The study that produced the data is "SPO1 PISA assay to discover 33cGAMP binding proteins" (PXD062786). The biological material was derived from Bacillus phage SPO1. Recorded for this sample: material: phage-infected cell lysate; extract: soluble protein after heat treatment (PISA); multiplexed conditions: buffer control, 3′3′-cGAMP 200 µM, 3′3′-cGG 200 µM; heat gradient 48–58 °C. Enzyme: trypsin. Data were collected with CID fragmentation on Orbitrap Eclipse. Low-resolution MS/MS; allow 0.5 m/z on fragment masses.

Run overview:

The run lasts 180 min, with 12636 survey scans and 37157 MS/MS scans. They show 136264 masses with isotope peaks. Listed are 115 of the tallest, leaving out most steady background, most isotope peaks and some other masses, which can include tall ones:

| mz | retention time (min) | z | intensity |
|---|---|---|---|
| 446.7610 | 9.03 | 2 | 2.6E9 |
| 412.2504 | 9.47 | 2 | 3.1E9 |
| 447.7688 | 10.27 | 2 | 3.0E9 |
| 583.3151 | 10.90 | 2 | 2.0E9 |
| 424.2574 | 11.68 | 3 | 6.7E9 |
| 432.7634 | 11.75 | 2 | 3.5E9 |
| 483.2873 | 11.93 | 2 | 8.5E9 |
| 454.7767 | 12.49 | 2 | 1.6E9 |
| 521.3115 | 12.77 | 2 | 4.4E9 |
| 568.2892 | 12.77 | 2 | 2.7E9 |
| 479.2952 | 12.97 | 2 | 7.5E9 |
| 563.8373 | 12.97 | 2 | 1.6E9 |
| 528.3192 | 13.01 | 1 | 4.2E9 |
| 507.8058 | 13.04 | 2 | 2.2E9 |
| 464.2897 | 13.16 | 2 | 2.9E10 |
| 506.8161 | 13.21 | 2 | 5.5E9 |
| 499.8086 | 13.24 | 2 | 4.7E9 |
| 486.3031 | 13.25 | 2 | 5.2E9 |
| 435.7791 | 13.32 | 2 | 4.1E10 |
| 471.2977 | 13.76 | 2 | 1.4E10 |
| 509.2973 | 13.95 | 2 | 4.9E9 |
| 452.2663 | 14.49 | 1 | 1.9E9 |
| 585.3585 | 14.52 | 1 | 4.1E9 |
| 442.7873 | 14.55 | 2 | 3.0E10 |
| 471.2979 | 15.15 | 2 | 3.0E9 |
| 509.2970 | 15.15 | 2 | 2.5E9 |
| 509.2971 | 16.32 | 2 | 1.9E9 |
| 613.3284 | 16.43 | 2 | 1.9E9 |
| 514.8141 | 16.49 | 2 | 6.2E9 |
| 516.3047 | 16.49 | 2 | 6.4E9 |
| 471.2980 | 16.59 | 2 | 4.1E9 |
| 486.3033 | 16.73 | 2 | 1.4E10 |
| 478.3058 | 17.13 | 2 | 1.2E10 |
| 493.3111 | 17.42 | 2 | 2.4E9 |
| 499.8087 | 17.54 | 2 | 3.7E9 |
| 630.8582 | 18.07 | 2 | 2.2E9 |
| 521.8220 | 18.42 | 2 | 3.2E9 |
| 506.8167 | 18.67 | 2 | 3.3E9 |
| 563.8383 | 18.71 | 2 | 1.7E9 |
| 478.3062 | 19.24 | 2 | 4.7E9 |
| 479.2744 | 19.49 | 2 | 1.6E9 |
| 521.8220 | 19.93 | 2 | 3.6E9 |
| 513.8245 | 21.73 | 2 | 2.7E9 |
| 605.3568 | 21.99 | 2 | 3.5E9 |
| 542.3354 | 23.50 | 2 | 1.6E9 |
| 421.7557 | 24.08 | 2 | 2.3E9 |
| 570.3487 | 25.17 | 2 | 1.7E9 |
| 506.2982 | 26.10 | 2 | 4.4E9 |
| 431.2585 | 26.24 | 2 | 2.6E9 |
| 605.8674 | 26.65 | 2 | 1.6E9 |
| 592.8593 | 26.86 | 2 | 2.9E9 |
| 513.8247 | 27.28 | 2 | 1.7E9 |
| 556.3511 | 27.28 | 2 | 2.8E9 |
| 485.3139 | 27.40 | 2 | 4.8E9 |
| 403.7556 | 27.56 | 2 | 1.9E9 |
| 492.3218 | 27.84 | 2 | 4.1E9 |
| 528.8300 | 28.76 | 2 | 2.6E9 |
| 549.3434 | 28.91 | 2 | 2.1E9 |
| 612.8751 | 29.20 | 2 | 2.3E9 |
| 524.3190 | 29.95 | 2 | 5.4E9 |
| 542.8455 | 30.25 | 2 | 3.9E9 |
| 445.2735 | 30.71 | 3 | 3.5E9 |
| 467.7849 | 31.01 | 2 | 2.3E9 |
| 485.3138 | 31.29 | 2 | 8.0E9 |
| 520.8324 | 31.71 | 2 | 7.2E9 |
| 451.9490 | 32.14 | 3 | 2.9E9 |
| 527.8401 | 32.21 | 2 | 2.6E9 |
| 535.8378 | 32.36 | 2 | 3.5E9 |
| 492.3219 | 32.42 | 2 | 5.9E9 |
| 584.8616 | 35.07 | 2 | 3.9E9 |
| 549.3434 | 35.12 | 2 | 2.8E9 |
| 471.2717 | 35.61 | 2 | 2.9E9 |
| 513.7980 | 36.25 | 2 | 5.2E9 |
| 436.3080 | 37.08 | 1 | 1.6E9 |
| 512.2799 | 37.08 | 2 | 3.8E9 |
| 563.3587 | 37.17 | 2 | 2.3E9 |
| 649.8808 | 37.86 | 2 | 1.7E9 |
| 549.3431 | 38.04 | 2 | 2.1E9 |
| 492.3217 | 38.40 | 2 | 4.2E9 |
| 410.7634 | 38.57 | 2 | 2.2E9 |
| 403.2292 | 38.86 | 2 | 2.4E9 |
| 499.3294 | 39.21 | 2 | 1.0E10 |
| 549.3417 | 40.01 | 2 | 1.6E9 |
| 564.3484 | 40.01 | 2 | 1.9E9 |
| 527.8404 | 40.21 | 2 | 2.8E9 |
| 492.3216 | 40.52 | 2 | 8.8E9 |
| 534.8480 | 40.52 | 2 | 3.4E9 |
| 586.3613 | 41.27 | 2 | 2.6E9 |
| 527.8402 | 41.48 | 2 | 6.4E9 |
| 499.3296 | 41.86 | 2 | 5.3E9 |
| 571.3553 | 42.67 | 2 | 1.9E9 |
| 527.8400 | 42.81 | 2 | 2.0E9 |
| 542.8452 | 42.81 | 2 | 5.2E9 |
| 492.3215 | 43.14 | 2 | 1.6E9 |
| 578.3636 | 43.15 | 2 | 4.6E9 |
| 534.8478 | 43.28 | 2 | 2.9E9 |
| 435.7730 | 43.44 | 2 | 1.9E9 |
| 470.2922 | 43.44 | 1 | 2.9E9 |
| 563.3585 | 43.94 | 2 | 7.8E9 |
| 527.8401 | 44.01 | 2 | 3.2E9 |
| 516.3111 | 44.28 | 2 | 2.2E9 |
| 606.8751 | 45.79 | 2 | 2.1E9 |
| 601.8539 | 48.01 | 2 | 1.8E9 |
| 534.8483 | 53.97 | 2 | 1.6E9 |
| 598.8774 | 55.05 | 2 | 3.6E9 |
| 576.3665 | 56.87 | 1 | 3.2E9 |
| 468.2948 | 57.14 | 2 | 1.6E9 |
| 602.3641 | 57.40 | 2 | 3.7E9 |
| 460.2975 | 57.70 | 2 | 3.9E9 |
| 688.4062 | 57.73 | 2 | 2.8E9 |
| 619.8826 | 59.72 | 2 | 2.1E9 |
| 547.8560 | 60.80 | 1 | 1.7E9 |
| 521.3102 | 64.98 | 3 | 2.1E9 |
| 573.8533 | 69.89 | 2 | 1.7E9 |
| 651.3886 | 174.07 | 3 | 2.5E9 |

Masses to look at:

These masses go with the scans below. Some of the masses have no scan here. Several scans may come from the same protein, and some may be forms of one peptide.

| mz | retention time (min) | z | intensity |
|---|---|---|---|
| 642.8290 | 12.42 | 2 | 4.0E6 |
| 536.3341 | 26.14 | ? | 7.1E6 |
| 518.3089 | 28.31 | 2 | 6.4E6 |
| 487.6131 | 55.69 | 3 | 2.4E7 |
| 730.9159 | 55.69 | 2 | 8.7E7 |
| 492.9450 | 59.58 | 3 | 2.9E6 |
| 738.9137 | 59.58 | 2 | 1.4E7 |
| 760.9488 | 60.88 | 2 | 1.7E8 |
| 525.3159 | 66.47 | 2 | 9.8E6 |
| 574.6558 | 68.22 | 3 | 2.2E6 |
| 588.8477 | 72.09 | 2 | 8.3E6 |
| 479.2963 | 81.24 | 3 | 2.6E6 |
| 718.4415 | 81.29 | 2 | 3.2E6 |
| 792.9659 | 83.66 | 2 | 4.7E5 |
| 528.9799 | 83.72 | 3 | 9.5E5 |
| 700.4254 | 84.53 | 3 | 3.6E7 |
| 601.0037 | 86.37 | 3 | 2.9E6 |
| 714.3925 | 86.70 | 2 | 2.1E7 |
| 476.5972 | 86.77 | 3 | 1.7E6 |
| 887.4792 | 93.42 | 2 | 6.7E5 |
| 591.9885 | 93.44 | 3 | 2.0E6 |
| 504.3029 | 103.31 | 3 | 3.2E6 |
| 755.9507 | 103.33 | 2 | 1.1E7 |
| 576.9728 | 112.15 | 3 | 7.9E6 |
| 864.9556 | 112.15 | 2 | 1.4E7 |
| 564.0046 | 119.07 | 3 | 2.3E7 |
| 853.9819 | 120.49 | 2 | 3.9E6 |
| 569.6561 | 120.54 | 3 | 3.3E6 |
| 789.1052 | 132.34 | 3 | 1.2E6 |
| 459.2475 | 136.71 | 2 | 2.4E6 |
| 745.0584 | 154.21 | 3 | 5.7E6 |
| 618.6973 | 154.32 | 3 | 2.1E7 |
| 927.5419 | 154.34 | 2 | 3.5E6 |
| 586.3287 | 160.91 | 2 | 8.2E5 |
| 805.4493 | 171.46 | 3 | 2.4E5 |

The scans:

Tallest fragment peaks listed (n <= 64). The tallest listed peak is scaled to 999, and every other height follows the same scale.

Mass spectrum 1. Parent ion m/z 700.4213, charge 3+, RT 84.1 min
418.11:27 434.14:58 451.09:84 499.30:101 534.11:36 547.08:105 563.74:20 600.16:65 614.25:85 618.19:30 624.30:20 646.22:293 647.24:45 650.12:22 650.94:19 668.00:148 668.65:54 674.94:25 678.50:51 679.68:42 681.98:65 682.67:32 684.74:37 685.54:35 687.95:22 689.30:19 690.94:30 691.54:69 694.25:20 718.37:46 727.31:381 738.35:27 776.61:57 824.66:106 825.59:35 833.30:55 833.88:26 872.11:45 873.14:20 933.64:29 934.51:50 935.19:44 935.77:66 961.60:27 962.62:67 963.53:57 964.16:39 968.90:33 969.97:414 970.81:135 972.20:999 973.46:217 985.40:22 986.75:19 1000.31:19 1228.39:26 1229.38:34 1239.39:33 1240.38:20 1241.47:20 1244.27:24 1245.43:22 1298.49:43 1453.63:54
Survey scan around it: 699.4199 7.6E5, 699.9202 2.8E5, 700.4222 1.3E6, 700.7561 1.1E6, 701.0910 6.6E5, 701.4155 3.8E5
Peak labels: {"451.09": "y1", "499.30": "y3++", "614.25": "y5++", "1453.63": "y7", "727.31": "y7++", "833.30": "y9++", "547.08": "b2", "646.22": "b3", "973.46": "b6", "618.19": "a3", "824.66": "b9++ or y9-H2O++", "647.24": "b3 isotope"}
Best hit: (tmtpro)-ELVPETENK(tmtpro)K(tmtpro)
Certainty: high

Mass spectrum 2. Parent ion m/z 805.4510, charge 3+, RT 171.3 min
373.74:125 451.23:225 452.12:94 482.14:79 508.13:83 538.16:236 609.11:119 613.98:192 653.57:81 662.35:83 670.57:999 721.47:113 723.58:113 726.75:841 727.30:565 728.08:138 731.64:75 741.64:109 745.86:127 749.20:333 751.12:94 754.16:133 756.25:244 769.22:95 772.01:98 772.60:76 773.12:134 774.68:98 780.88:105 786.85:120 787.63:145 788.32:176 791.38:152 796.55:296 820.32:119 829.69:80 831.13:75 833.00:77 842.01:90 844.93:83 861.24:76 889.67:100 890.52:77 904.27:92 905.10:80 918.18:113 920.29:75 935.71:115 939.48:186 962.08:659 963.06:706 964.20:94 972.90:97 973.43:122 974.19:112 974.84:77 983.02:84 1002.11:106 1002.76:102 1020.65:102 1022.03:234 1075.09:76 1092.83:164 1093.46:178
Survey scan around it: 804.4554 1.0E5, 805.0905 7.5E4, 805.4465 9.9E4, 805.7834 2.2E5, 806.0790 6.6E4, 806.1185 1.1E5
Peak labels: {"751.12": "y6", "962.08": "y8", "538.16": "y9++", "721.47": "y13++", "973.43": "b6", "613.98": "b9++", "670.57": "b10++", "726.75": "b11++", "861.24": "b14++"}
Best hit: (tmtpro)-QIAQVEPVGLLPNGLYDQR
Certainty: fairly high

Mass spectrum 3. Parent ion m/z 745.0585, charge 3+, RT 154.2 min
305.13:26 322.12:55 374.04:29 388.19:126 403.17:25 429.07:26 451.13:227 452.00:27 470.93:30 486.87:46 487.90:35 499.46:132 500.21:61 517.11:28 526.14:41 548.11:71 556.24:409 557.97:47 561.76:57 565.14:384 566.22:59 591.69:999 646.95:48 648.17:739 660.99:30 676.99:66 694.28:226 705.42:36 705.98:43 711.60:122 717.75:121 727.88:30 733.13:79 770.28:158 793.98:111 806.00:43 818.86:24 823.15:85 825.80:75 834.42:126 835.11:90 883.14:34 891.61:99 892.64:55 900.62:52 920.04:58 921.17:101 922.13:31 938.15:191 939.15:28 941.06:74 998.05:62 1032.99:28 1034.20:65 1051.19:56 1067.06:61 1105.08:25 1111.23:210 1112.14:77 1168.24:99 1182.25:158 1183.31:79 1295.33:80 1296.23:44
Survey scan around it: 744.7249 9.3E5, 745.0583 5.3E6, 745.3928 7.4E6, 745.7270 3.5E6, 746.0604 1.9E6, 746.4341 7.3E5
Peak labels: {"451.13": "y1", "565.14": "y2", "694.28": "y3", "823.15": "y4", "938.15": "y5", "1051.19": "y6", "526.14": "y6++", "561.76": "y7++", "941.06": "b5", "499.46": "b6++", "1111.23": "b7", "556.24": "b7++", "1182.25": "b8", "591.69": "b8++", "1295.33": "b9", "648.17": "b9++", "770.28": "b11++", "834.42": "b12++", "891.61": "b13++", "921.17": "y5-NH3", "1034.20": "y6-NH3", "711.60": "y10-NH3++ or y10-H2O++", "793.98": "b4 or y11++", "452.00": "y1 isotope", "566.22": "y2 isotope", "922.13": "y5-NH3 isotope", "939.15": "y5 isotope", "1112.14": "b7 isotope", "1183.31": "b8 isotope", "1296.23": "b9 isotope"}
Best hit: (tmtpro)-DNLM(ox)FGLALDEENK(tmtpro)
Certainty: high

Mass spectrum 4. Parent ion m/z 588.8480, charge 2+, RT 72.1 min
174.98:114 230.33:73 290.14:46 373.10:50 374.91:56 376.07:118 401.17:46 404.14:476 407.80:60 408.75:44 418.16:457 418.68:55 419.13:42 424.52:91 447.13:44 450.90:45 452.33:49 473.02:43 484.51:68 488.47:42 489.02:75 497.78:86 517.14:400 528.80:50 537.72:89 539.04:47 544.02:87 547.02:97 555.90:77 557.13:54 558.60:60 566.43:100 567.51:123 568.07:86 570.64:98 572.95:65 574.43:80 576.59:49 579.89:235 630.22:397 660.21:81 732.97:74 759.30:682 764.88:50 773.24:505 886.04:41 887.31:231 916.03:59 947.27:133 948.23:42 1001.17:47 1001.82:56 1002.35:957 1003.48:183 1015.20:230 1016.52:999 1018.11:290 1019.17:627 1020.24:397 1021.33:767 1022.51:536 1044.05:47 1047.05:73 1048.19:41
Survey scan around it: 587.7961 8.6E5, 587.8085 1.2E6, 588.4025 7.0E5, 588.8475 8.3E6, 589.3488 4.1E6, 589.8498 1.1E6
Peak labels: {"174.98": "y1", "418.16": "y3", "547.02": "y4", "660.21": "y5", "773.24": "y6", "404.14": "b1", "517.14": "b2", "630.22": "b3", "759.30": "b4", "887.31": "b5", "1002.35": "b6", "376.07": "a1", "579.89": "parent-H2O++", "1003.48": "b6 isotope"}
Best hit: (tmtpro)-VLLEQDR
Certainty: high

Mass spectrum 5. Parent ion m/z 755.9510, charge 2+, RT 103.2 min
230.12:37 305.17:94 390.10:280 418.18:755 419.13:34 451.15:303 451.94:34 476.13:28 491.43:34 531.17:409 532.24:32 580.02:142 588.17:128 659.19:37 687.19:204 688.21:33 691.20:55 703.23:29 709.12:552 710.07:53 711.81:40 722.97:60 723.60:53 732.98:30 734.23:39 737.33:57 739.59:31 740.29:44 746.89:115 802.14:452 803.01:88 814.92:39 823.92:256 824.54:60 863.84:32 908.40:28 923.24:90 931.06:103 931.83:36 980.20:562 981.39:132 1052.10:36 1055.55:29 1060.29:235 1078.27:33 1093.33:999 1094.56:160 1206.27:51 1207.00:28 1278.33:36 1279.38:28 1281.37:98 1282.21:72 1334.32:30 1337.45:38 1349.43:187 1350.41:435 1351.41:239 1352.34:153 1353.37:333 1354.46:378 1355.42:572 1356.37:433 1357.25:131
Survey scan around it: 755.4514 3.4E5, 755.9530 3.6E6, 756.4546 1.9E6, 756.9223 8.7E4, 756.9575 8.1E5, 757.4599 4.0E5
Peak labels: {"451.15": "y1", "580.02": "y2", "709.12": "y3", "923.24": "y5", "980.20": "y6", "1093.33": "y7", "418.18": "b1", "531.17": "b2", "588.17": "b3", "687.19": "b4", "802.14": "b5", "1060.29": "b7", "691.20": "y3-H2O", "390.10": "a1", "659.19": "a4", "746.89": "parent-H2O++", "419.13": "b1 isotope", "532.24": "b2 isotope", "688.21": "b4 isotope", "710.07": "y3 isotope", "803.01": "b5 isotope", "981.39": "y6 isotope"}
Best hit: (tmtpro)-IIGVDEEK(tmtpro)
Certainty: high

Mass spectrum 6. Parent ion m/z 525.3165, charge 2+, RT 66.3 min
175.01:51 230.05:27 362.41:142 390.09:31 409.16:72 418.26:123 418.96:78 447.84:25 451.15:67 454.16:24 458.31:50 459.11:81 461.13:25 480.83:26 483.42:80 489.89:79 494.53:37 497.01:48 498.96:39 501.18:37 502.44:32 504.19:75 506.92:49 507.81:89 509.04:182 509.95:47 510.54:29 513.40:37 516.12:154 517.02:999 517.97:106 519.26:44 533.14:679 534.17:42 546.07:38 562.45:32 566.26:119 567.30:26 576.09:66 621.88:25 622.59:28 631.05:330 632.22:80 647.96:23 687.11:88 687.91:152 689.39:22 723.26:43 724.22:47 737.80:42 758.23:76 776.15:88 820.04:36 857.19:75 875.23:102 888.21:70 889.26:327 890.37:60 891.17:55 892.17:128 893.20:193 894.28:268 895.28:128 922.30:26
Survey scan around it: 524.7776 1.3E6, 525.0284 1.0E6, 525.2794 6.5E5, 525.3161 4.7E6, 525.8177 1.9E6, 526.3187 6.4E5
Peak labels: {"175.01": "y1", "517.02": "y5", "533.14": "b2", "689.39": "b4", "776.15": "b5", "875.23": "b6", "758.23": "b5-H2O", "390.09": "a1", "418.26": "b1 or y4", "516.12": "parent-H2O++", "517.97": "y5 isotope", "534.17": "b2 isotope"}
Best hit: (tmtpro)-LDVGSVR
Certainty: fairly high

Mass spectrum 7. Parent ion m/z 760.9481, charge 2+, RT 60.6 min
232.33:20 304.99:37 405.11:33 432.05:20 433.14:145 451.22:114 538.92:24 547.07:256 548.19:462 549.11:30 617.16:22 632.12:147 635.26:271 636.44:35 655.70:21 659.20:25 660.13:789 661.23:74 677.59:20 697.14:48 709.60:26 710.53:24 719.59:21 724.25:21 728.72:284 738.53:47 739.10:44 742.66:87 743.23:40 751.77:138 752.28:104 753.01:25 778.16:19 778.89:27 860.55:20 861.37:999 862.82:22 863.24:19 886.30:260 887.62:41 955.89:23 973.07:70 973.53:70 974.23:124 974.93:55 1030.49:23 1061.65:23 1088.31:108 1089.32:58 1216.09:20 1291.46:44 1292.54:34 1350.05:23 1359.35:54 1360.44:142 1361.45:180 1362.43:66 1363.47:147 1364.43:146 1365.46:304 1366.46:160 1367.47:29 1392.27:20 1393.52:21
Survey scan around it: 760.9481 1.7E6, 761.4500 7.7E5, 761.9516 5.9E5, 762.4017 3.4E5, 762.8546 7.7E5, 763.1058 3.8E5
Peak labels: {"451.22": "y1", "548.19": "y2", "635.26": "y3", "861.37": "y5", "974.23": "y6", "1088.31": "y7", "433.14": "b1", "547.07": "b2", "660.13": "b3", "886.30": "b5", "973.53": "b6", "617.16": "y3-H2O", "405.11": "a1", "632.12": "a3", "751.77": "parent-H2O++", "549.11": "y2 isotope", "636.44": "y3 isotope", "661.23": "b3 isotope", "1089.32": "y7 isotope"}
Best hit: (tmtpro)-QNLPESPK(tmtpro)
Certainty: high

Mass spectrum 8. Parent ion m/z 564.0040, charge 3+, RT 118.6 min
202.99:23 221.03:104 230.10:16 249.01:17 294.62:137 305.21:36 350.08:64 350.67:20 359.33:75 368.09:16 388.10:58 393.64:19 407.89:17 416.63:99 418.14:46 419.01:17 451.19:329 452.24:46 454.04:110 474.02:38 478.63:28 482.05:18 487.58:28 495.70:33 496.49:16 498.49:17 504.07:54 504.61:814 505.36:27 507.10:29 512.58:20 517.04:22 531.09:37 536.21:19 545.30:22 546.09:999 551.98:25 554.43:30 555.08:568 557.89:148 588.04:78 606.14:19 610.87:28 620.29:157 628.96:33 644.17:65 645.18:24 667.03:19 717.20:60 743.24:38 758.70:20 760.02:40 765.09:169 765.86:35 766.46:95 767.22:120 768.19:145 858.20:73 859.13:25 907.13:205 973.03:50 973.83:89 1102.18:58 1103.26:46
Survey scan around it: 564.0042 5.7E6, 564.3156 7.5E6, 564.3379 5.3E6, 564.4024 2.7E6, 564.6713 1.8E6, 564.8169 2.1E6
Peak labels: {"451.19": "y1", "588.04": "y2", "294.62": "y2++", "717.20": "y3", "416.63": "y4++", "474.02": "y5++", "418.14": "b1", "531.09": "b2", "644.17": "b3", "743.24": "b4", "858.20": "b5", "1102.18": "b7", "620.29": "b8++", "557.89": "parent-H2O+++", "419.01": "b1 isotope", "452.24": "y1 isotope", "645.18": "b3 isotope", "859.13": "b5 isotope", "1103.26": "b7 isotope"}
Best hit: (tmtpro)-LLLVDDEHK(tmtpro)
Certainty: high

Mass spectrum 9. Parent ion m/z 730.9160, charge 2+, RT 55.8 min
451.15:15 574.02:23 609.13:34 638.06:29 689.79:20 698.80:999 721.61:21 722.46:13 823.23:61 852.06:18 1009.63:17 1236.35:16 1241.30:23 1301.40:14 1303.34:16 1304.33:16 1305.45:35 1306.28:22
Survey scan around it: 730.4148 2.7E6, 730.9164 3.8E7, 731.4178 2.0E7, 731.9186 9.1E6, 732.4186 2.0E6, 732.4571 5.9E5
Peak labels: {"451.15": "y1", "609.13": "y3", "823.23": "y5", "638.06": "b3", "721.61": "parent-H2O++"}
Best hit: (tmtpro)-M(ox)ADTLGTK(tmtpro)
Certainty: fairly high
From: Gp34.83 (34.83, B6V320)

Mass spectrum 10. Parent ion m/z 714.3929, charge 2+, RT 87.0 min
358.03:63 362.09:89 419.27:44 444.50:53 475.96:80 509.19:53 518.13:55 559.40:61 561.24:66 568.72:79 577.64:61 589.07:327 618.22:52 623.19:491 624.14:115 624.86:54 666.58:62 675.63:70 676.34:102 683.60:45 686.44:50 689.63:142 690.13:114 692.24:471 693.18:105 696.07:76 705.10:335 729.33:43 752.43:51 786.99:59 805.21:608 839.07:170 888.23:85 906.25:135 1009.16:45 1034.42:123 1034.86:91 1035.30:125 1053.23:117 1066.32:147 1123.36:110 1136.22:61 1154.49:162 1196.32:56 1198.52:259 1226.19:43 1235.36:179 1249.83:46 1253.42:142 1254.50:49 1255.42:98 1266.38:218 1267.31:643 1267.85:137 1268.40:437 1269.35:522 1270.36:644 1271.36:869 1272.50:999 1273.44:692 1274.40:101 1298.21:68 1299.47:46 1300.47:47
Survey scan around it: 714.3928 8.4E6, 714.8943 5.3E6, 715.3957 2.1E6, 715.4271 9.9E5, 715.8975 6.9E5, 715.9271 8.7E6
Peak labels: {"623.19": "y5", "839.07": "y7", "1066.32": "y10", "362.09": "b1", "475.96": "b3", "589.07": "b4", "805.21": "b6", "906.25": "b7", "1053.23": "b8", "1154.49": "b9", "1253.42": "b10", "358.03": "y3-NH3", "888.23": "b7-H2O", "1035.30": "b8-H2O", "1235.36": "b10-H2O", "561.24": "a4", "705.10": "parent-H2O++", "624.14": "y5 isotope", "1254.50": "b10 isotope"}
Best hit: (tmtpro)-GGGISETFTVR
Certainty: high

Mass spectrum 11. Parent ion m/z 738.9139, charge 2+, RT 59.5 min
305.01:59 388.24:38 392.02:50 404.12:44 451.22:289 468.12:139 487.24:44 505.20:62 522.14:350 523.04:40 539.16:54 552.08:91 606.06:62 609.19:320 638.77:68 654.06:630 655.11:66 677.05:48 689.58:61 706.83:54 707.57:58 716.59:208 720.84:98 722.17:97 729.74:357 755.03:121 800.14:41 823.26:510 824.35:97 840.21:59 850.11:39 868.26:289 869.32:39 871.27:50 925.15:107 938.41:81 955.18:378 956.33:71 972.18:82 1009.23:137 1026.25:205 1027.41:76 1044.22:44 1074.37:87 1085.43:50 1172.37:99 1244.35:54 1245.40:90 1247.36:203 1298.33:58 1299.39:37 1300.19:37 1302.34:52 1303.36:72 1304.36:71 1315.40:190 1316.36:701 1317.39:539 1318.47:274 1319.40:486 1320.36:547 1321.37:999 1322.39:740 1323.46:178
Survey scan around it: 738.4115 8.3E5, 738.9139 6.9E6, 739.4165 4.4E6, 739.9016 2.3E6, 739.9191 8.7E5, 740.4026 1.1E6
Compared with scan 9, this peptide measures about 16.00 Da heavier. The peaks in common include that scan's y1, y3 and y5. Shifted by that mass: scan 9's b3 to 654.06.
Peak labels: {"451.22": "y1", "552.08": "y2", "609.19": "y3", "722.17": "y4", "823.26": "y5", "938.41": "y6", "1009.23": "y7", "505.20": "y7++", "468.12": "b1", "539.16": "b2", "654.06": "b3", "755.03": "b4", "868.26": "b5", "925.15": "b6", "1026.25": "b7", "850.11": "b5-H2O", "840.21": "a5", "729.74": "parent-H2O++", "655.11": "b3 isotope", "824.35": "y5 isotope", "869.32": "b5 isotope", "1027.41": "b7 isotope"}
Best hit: (tmtpro)-M(diox)ADTLGTK(tmtpro)
Certainty: fairly high
From: Gp34.83 (34.83, B6V320)

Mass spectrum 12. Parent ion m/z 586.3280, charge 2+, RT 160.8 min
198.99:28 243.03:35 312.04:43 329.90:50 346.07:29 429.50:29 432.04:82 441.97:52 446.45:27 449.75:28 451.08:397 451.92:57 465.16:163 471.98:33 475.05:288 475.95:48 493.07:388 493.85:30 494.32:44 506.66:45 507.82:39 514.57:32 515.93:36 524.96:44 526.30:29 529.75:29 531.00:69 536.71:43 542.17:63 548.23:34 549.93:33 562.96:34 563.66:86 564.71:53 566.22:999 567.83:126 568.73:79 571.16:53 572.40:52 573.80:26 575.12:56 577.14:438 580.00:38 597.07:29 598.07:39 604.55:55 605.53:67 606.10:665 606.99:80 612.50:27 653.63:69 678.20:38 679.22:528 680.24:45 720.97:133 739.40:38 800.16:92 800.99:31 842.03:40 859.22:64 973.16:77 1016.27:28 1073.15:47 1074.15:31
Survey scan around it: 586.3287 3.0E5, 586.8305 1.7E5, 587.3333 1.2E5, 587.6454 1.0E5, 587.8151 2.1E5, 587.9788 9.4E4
Peak labels: none
Best hit: not identified

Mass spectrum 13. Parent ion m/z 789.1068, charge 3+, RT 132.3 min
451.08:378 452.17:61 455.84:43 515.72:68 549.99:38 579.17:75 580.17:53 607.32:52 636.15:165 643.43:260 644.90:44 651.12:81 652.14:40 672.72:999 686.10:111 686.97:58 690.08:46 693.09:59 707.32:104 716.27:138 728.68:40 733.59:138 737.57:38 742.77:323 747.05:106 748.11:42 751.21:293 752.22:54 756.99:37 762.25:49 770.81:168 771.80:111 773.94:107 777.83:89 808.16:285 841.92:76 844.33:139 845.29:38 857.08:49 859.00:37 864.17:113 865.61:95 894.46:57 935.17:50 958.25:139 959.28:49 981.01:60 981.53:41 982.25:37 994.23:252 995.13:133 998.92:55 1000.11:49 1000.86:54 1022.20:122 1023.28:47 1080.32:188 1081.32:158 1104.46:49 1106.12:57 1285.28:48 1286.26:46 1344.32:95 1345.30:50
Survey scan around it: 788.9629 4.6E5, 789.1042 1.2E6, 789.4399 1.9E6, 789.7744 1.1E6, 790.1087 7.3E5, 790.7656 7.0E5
Peak labels: {"451.08": "y1", "651.12": "y3", "994.23": "y6", "643.43": "y9++", "747.05": "b4", "1080.32": "b7", "686.10": "b10++", "808.16": "b12++", "452.17": "y1 isotope", "652.14": "y3 isotope", "748.11": "b4 isotope", "995.13": "y6 isotope", "1081.32": "b7 isotope"}
Best hit: (tmtpro)-EDVVYAVPGHPFVAEK(tmtpro)
Certainty: fairly high

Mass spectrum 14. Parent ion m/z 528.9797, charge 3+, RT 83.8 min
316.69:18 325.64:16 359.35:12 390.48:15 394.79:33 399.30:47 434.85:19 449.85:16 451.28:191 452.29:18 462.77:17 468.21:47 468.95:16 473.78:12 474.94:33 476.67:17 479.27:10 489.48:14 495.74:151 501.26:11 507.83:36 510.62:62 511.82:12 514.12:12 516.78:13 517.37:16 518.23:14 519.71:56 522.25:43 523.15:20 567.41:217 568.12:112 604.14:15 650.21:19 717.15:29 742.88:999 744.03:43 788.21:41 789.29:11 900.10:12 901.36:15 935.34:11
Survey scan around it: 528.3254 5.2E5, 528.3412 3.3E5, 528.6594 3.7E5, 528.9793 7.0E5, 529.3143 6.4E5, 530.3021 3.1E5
Peak labels: {"451.28": "y1", "522.25": "y2", "399.30": "y4++", "474.94": "b2", "717.15": "b4", "788.21": "b5", "394.79": "b5++", "468.21": "b6++", "567.41": "b8++", "452.29": "y1 isotope", "523.15": "y2 isotope", "789.29": "b5 isotope"}
Best hit: (tmtpro)-AVEIAM(ox)QAK(tmtpro)
Certainty: fairly high

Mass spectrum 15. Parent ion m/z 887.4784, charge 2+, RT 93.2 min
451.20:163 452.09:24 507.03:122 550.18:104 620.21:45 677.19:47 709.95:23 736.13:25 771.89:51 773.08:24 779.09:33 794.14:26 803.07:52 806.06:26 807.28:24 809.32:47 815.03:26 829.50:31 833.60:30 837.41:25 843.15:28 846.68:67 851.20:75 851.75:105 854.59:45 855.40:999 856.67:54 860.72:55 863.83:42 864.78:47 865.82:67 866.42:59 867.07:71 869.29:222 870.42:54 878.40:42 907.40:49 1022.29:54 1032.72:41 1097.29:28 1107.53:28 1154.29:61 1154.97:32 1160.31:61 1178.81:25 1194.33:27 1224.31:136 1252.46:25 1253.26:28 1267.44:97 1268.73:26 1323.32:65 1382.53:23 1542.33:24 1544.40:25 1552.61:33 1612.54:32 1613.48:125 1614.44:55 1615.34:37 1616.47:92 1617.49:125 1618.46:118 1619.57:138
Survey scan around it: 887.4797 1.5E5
Peak labels: {"451.20": "y1", "1097.29": "y7", "1154.29": "y8", "1267.44": "y9", "1382.53": "y10", "507.03": "b2", "620.21": "b3", "677.19": "b4", "1194.33": "b9", "1323.32": "b10", "843.15": "b6-H2O", "878.40": "parent-H2O++", "452.09": "y1 isotope"}
Best hit: (tmtpro)-SDIGPSGFEEK(tmtpro)
Certainty: fairly high

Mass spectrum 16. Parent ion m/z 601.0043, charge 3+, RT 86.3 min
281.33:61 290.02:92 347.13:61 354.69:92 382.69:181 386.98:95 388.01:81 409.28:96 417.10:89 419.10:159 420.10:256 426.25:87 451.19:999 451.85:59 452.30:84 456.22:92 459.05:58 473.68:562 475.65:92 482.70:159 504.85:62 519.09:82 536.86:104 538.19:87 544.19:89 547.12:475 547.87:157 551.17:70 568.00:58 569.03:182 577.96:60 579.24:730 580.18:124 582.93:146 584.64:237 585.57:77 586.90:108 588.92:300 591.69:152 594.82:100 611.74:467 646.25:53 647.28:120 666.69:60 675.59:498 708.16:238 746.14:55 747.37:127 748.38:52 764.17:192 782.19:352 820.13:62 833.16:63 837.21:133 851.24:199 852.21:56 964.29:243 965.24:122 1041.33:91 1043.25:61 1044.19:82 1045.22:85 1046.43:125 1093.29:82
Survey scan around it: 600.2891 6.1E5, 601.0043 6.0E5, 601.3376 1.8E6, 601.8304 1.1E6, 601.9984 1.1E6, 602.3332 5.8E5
Peak labels: {"451.19": "y1", "579.24": "y2", "290.02": "y2++", "708.16": "y3", "354.69": "y3++", "837.21": "y4", "419.10": "y4++", "475.65": "y5++", "519.09": "y6++", "764.17": "b4", "851.24": "b5", "426.25": "b5++", "964.29": "b6", "482.70": "b6++", "1093.29": "b7", "547.12": "b7++", "675.59": "b9++", "820.13": "y4-NH3", "746.14": "b4-H2O", "833.16": "b5-H2O", "417.10": "b5-H2O++", "473.68": "b6-H2O++", "538.19": "b7-H2O++", "666.69": "b9-H2O++", "611.74": "b8++ or y8++", "594.82": "parent-H2O+++", "852.21": "b5 isotope", "965.24": "b6 isotope"}
Best hit: (tmtpro)-QM(ox)LASIEEQK(tmtpro)
Certainty: high

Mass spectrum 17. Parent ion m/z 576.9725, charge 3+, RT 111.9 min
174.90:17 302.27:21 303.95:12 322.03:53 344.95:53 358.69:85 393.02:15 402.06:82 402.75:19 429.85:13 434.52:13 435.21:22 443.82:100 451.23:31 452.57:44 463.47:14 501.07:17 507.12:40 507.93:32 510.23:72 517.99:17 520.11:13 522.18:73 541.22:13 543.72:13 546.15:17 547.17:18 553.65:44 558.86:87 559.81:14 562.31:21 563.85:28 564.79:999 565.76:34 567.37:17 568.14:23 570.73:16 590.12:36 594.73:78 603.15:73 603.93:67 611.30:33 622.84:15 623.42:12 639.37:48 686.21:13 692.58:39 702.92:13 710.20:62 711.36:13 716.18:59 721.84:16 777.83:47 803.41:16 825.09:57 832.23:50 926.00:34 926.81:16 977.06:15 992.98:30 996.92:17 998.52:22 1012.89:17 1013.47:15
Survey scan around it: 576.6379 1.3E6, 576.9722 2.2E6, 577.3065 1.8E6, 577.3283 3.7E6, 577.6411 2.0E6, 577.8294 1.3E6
Peak labels: {"344.95": "y3", "710.20": "y6", "825.09": "y7", "507.12": "y9++", "603.15": "b3", "716.18": "b4", "358.69": "b4++", "402.06": "b5++", "452.57": "b6++", "510.23": "b7++", "553.65": "b8++", "611.30": "b9++", "692.58": "b10++", "777.83": "b12++", "443.82": "b6-H2O++", "711.36": "y6 isotope"}
Best hit: (tmtpro)-LQGLSTDSDYGLR
Certainty: fairly high

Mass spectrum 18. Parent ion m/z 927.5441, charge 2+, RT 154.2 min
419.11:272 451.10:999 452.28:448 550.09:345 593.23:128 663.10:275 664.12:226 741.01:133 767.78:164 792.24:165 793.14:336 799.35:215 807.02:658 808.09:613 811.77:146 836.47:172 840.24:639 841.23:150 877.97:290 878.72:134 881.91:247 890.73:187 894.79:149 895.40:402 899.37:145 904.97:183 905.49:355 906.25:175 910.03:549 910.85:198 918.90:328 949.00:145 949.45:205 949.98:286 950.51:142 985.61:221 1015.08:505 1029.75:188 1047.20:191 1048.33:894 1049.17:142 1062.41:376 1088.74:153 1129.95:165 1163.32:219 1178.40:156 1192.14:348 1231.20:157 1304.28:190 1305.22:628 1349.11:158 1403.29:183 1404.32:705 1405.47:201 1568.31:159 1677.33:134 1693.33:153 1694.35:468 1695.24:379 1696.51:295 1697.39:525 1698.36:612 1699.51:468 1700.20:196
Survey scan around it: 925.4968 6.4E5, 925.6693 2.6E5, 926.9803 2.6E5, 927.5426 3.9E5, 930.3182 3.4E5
Peak labels: {"451.10": "y1", "550.09": "y2", "663.10": "y3", "792.24": "y4", "905.49": "y5", "419.11": "b1", "593.23": "b3", "807.02": "b5", "949.45": "b7", "1062.41": "b8", "1304.28": "b10"}
Best hit: (tmtpro)-NSSVDAALELVK(tmtpro)
Certainty: high

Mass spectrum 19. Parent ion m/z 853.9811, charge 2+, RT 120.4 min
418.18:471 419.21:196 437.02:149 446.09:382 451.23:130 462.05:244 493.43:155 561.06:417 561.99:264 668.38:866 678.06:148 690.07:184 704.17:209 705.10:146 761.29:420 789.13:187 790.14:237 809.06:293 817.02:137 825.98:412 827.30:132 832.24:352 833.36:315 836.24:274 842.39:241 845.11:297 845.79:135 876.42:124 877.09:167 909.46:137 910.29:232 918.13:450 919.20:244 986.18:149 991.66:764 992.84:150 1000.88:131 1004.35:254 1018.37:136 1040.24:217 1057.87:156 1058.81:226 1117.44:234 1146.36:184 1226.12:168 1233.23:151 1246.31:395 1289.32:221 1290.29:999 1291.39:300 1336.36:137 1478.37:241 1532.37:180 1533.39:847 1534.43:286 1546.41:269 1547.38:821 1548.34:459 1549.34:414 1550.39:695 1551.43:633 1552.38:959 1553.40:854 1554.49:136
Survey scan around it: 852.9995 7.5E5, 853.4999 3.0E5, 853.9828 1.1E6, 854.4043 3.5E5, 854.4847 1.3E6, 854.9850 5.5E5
Peak labels: {"462.05": "y4", "704.17": "y6", "418.18": "b1", "845.11": "parent-H2O++", "845.79": "parent-NH3++"}
Best hit: (tmtpro)-LGSQVTIIETADR
Certainty: fairly high

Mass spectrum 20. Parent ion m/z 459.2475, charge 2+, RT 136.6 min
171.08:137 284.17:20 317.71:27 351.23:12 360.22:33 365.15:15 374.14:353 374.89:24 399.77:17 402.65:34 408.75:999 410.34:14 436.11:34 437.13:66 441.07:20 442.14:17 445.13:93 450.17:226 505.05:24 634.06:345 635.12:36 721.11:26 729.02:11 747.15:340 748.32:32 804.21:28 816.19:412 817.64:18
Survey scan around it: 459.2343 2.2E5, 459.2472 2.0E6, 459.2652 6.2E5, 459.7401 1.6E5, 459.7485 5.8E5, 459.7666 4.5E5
Peak labels: none
Best hit: unknown

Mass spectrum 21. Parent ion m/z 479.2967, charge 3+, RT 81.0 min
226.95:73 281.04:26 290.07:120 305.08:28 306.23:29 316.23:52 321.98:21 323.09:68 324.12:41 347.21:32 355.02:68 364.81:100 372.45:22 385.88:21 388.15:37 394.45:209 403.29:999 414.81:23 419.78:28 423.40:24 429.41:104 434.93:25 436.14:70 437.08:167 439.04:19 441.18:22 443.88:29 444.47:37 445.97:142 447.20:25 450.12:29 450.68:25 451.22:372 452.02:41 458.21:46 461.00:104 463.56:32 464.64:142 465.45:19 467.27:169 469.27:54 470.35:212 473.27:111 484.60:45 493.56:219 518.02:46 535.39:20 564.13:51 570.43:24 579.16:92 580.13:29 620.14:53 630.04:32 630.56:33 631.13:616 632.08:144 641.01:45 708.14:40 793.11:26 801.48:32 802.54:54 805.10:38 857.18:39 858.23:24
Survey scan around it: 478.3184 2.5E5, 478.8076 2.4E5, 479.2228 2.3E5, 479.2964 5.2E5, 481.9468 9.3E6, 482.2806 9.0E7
Peak labels: {"451.22": "y1", "579.16": "y2", "290.07": "y2++", "708.14": "y3", "403.29": "y4++", "518.02": "b2", "631.13": "b3", "364.81": "b4++", "429.41": "b5++", "493.56": "b6++", "473.27": "parent-H2O+++", "580.13": "y2 isotope", "632.08": "b3 isotope"}
Best hit: (tmtpro)-VNIPEQK(tmtpro)
Certainty: fairly high

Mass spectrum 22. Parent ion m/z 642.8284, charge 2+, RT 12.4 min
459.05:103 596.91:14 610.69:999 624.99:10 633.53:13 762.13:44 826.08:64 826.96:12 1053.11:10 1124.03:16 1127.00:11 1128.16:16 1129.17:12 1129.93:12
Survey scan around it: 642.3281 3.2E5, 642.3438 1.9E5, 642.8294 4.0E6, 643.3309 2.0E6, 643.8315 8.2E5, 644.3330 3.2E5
Peak labels: none
Best hit: none found

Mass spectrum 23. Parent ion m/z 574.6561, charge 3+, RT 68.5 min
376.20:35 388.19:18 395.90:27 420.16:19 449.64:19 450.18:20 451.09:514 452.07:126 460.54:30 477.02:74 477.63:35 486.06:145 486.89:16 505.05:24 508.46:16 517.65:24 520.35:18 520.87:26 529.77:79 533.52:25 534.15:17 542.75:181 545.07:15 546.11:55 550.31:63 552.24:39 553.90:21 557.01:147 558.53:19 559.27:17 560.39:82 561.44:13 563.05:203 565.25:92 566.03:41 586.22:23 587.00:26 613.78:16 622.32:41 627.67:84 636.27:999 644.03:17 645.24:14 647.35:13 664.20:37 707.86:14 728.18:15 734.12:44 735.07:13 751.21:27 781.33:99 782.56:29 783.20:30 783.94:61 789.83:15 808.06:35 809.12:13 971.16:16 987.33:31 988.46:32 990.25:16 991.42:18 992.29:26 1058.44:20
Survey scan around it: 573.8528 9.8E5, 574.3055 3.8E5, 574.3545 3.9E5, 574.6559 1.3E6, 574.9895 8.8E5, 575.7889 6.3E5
Peak labels: {"451.09": "y1", "550.31": "y2", "664.20": "y3", "751.21": "y4", "376.20": "y4++", "505.05": "b2", "486.06": "b6++", "529.77": "b7++", "636.27": "b9++", "557.01": "y7-H2O++ or y7-NH3++", "627.67": "b9-H2O++ or b9-NH3++", "452.07": "y1 isotope"}
Best hit: (tmtpro)-TVSDTYSNVK(tmtpro)
Certainty: high

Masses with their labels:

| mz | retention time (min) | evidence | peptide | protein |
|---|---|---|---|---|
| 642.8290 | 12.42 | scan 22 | unlabelled | - |
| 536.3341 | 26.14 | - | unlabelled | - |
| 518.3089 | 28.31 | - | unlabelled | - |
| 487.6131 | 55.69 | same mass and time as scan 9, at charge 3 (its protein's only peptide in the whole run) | (tmtpro)-M(ox)ADTLGTK(tmtpro) | Gp34.83 (B6V320) (rests on one peptide) |
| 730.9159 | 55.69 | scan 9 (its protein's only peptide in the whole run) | (tmtpro)-M(ox)ADTLGTK(tmtpro) | Gp34.83 (B6V320) (rests on one peptide) |
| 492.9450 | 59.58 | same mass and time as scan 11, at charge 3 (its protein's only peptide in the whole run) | (tmtpro)-M(diox)ADTLGTK(tmtpro) | Gp34.83 (B6V320) (rests on one peptide) |
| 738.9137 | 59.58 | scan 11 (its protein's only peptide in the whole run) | (tmtpro)-M(diox)ADTLGTK(tmtpro) | Gp34.83 (B6V320) (rests on one peptide) |
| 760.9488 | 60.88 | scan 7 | (tmtpro)-QNLPESPK(tmtpro) | - |
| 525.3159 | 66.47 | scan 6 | (tmtpro)-LDVGSVR | - |
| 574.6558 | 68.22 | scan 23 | (tmtpro)-TVSDTYSNVK(tmtpro) | - |
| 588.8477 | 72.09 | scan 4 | (tmtpro)-VLLEQDR | - |
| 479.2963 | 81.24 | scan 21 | (tmtpro)-VNIPEQK(tmtpro) | - |
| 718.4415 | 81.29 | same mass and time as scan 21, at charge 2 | (tmtpro)-VNIPEQK(tmtpro) | - |
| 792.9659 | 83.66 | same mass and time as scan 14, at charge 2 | (tmtpro)-AVEIAM(ox)QAK(tmtpro) | - |
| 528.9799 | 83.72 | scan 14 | (tmtpro)-AVEIAM(ox)QAK(tmtpro) | - |
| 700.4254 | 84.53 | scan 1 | (tmtpro)-ELVPETENK(tmtpro)K(tmtpro) | - |
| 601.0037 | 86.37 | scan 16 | (tmtpro)-QM(ox)LASIEEQK(tmtpro) | - |
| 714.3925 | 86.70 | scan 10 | (tmtpro)-GGGISETFTVR | - |
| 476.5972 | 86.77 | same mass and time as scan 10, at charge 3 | (tmtpro)-GGGISETFTVR | - |
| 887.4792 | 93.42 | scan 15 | (tmtpro)-SDIGPSGFEEK(tmtpro) | - |
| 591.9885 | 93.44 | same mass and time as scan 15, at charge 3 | (tmtpro)-SDIGPSGFEEK(tmtpro) | - |
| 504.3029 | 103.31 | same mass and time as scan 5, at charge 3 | (tmtpro)-IIGVDEEK(tmtpro) | - |
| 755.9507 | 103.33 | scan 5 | (tmtpro)-IIGVDEEK(tmtpro) | - |
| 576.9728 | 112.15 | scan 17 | (tmtpro)-LQGLSTDSDYGLR | - |
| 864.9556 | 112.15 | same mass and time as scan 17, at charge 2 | (tmtpro)-LQGLSTDSDYGLR | - |
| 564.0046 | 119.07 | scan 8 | (tmtpro)-LLLVDDEHK(tmtpro) | - |
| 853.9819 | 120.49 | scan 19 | (tmtpro)-LGSQVTIIETADR | - |
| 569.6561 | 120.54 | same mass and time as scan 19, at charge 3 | (tmtpro)-LGSQVTIIETADR | - |
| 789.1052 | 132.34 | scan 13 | (tmtpro)-EDVVYAVPGHPFVAEK(tmtpro) | - |
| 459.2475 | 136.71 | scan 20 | unlabelled | - |
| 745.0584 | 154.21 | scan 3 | (tmtpro)-DNLM(ox)FGLALDEENK(tmtpro) | - |
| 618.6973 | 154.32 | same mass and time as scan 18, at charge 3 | (tmtpro)-NSSVDAALELVK(tmtpro) | - |
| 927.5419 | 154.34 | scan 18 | (tmtpro)-NSSVDAALELVK(tmtpro) | - |
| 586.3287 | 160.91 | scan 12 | unlabelled | - |
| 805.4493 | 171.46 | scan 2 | (tmtpro)-QIAQVEPVGLLPNGLYDQR | - |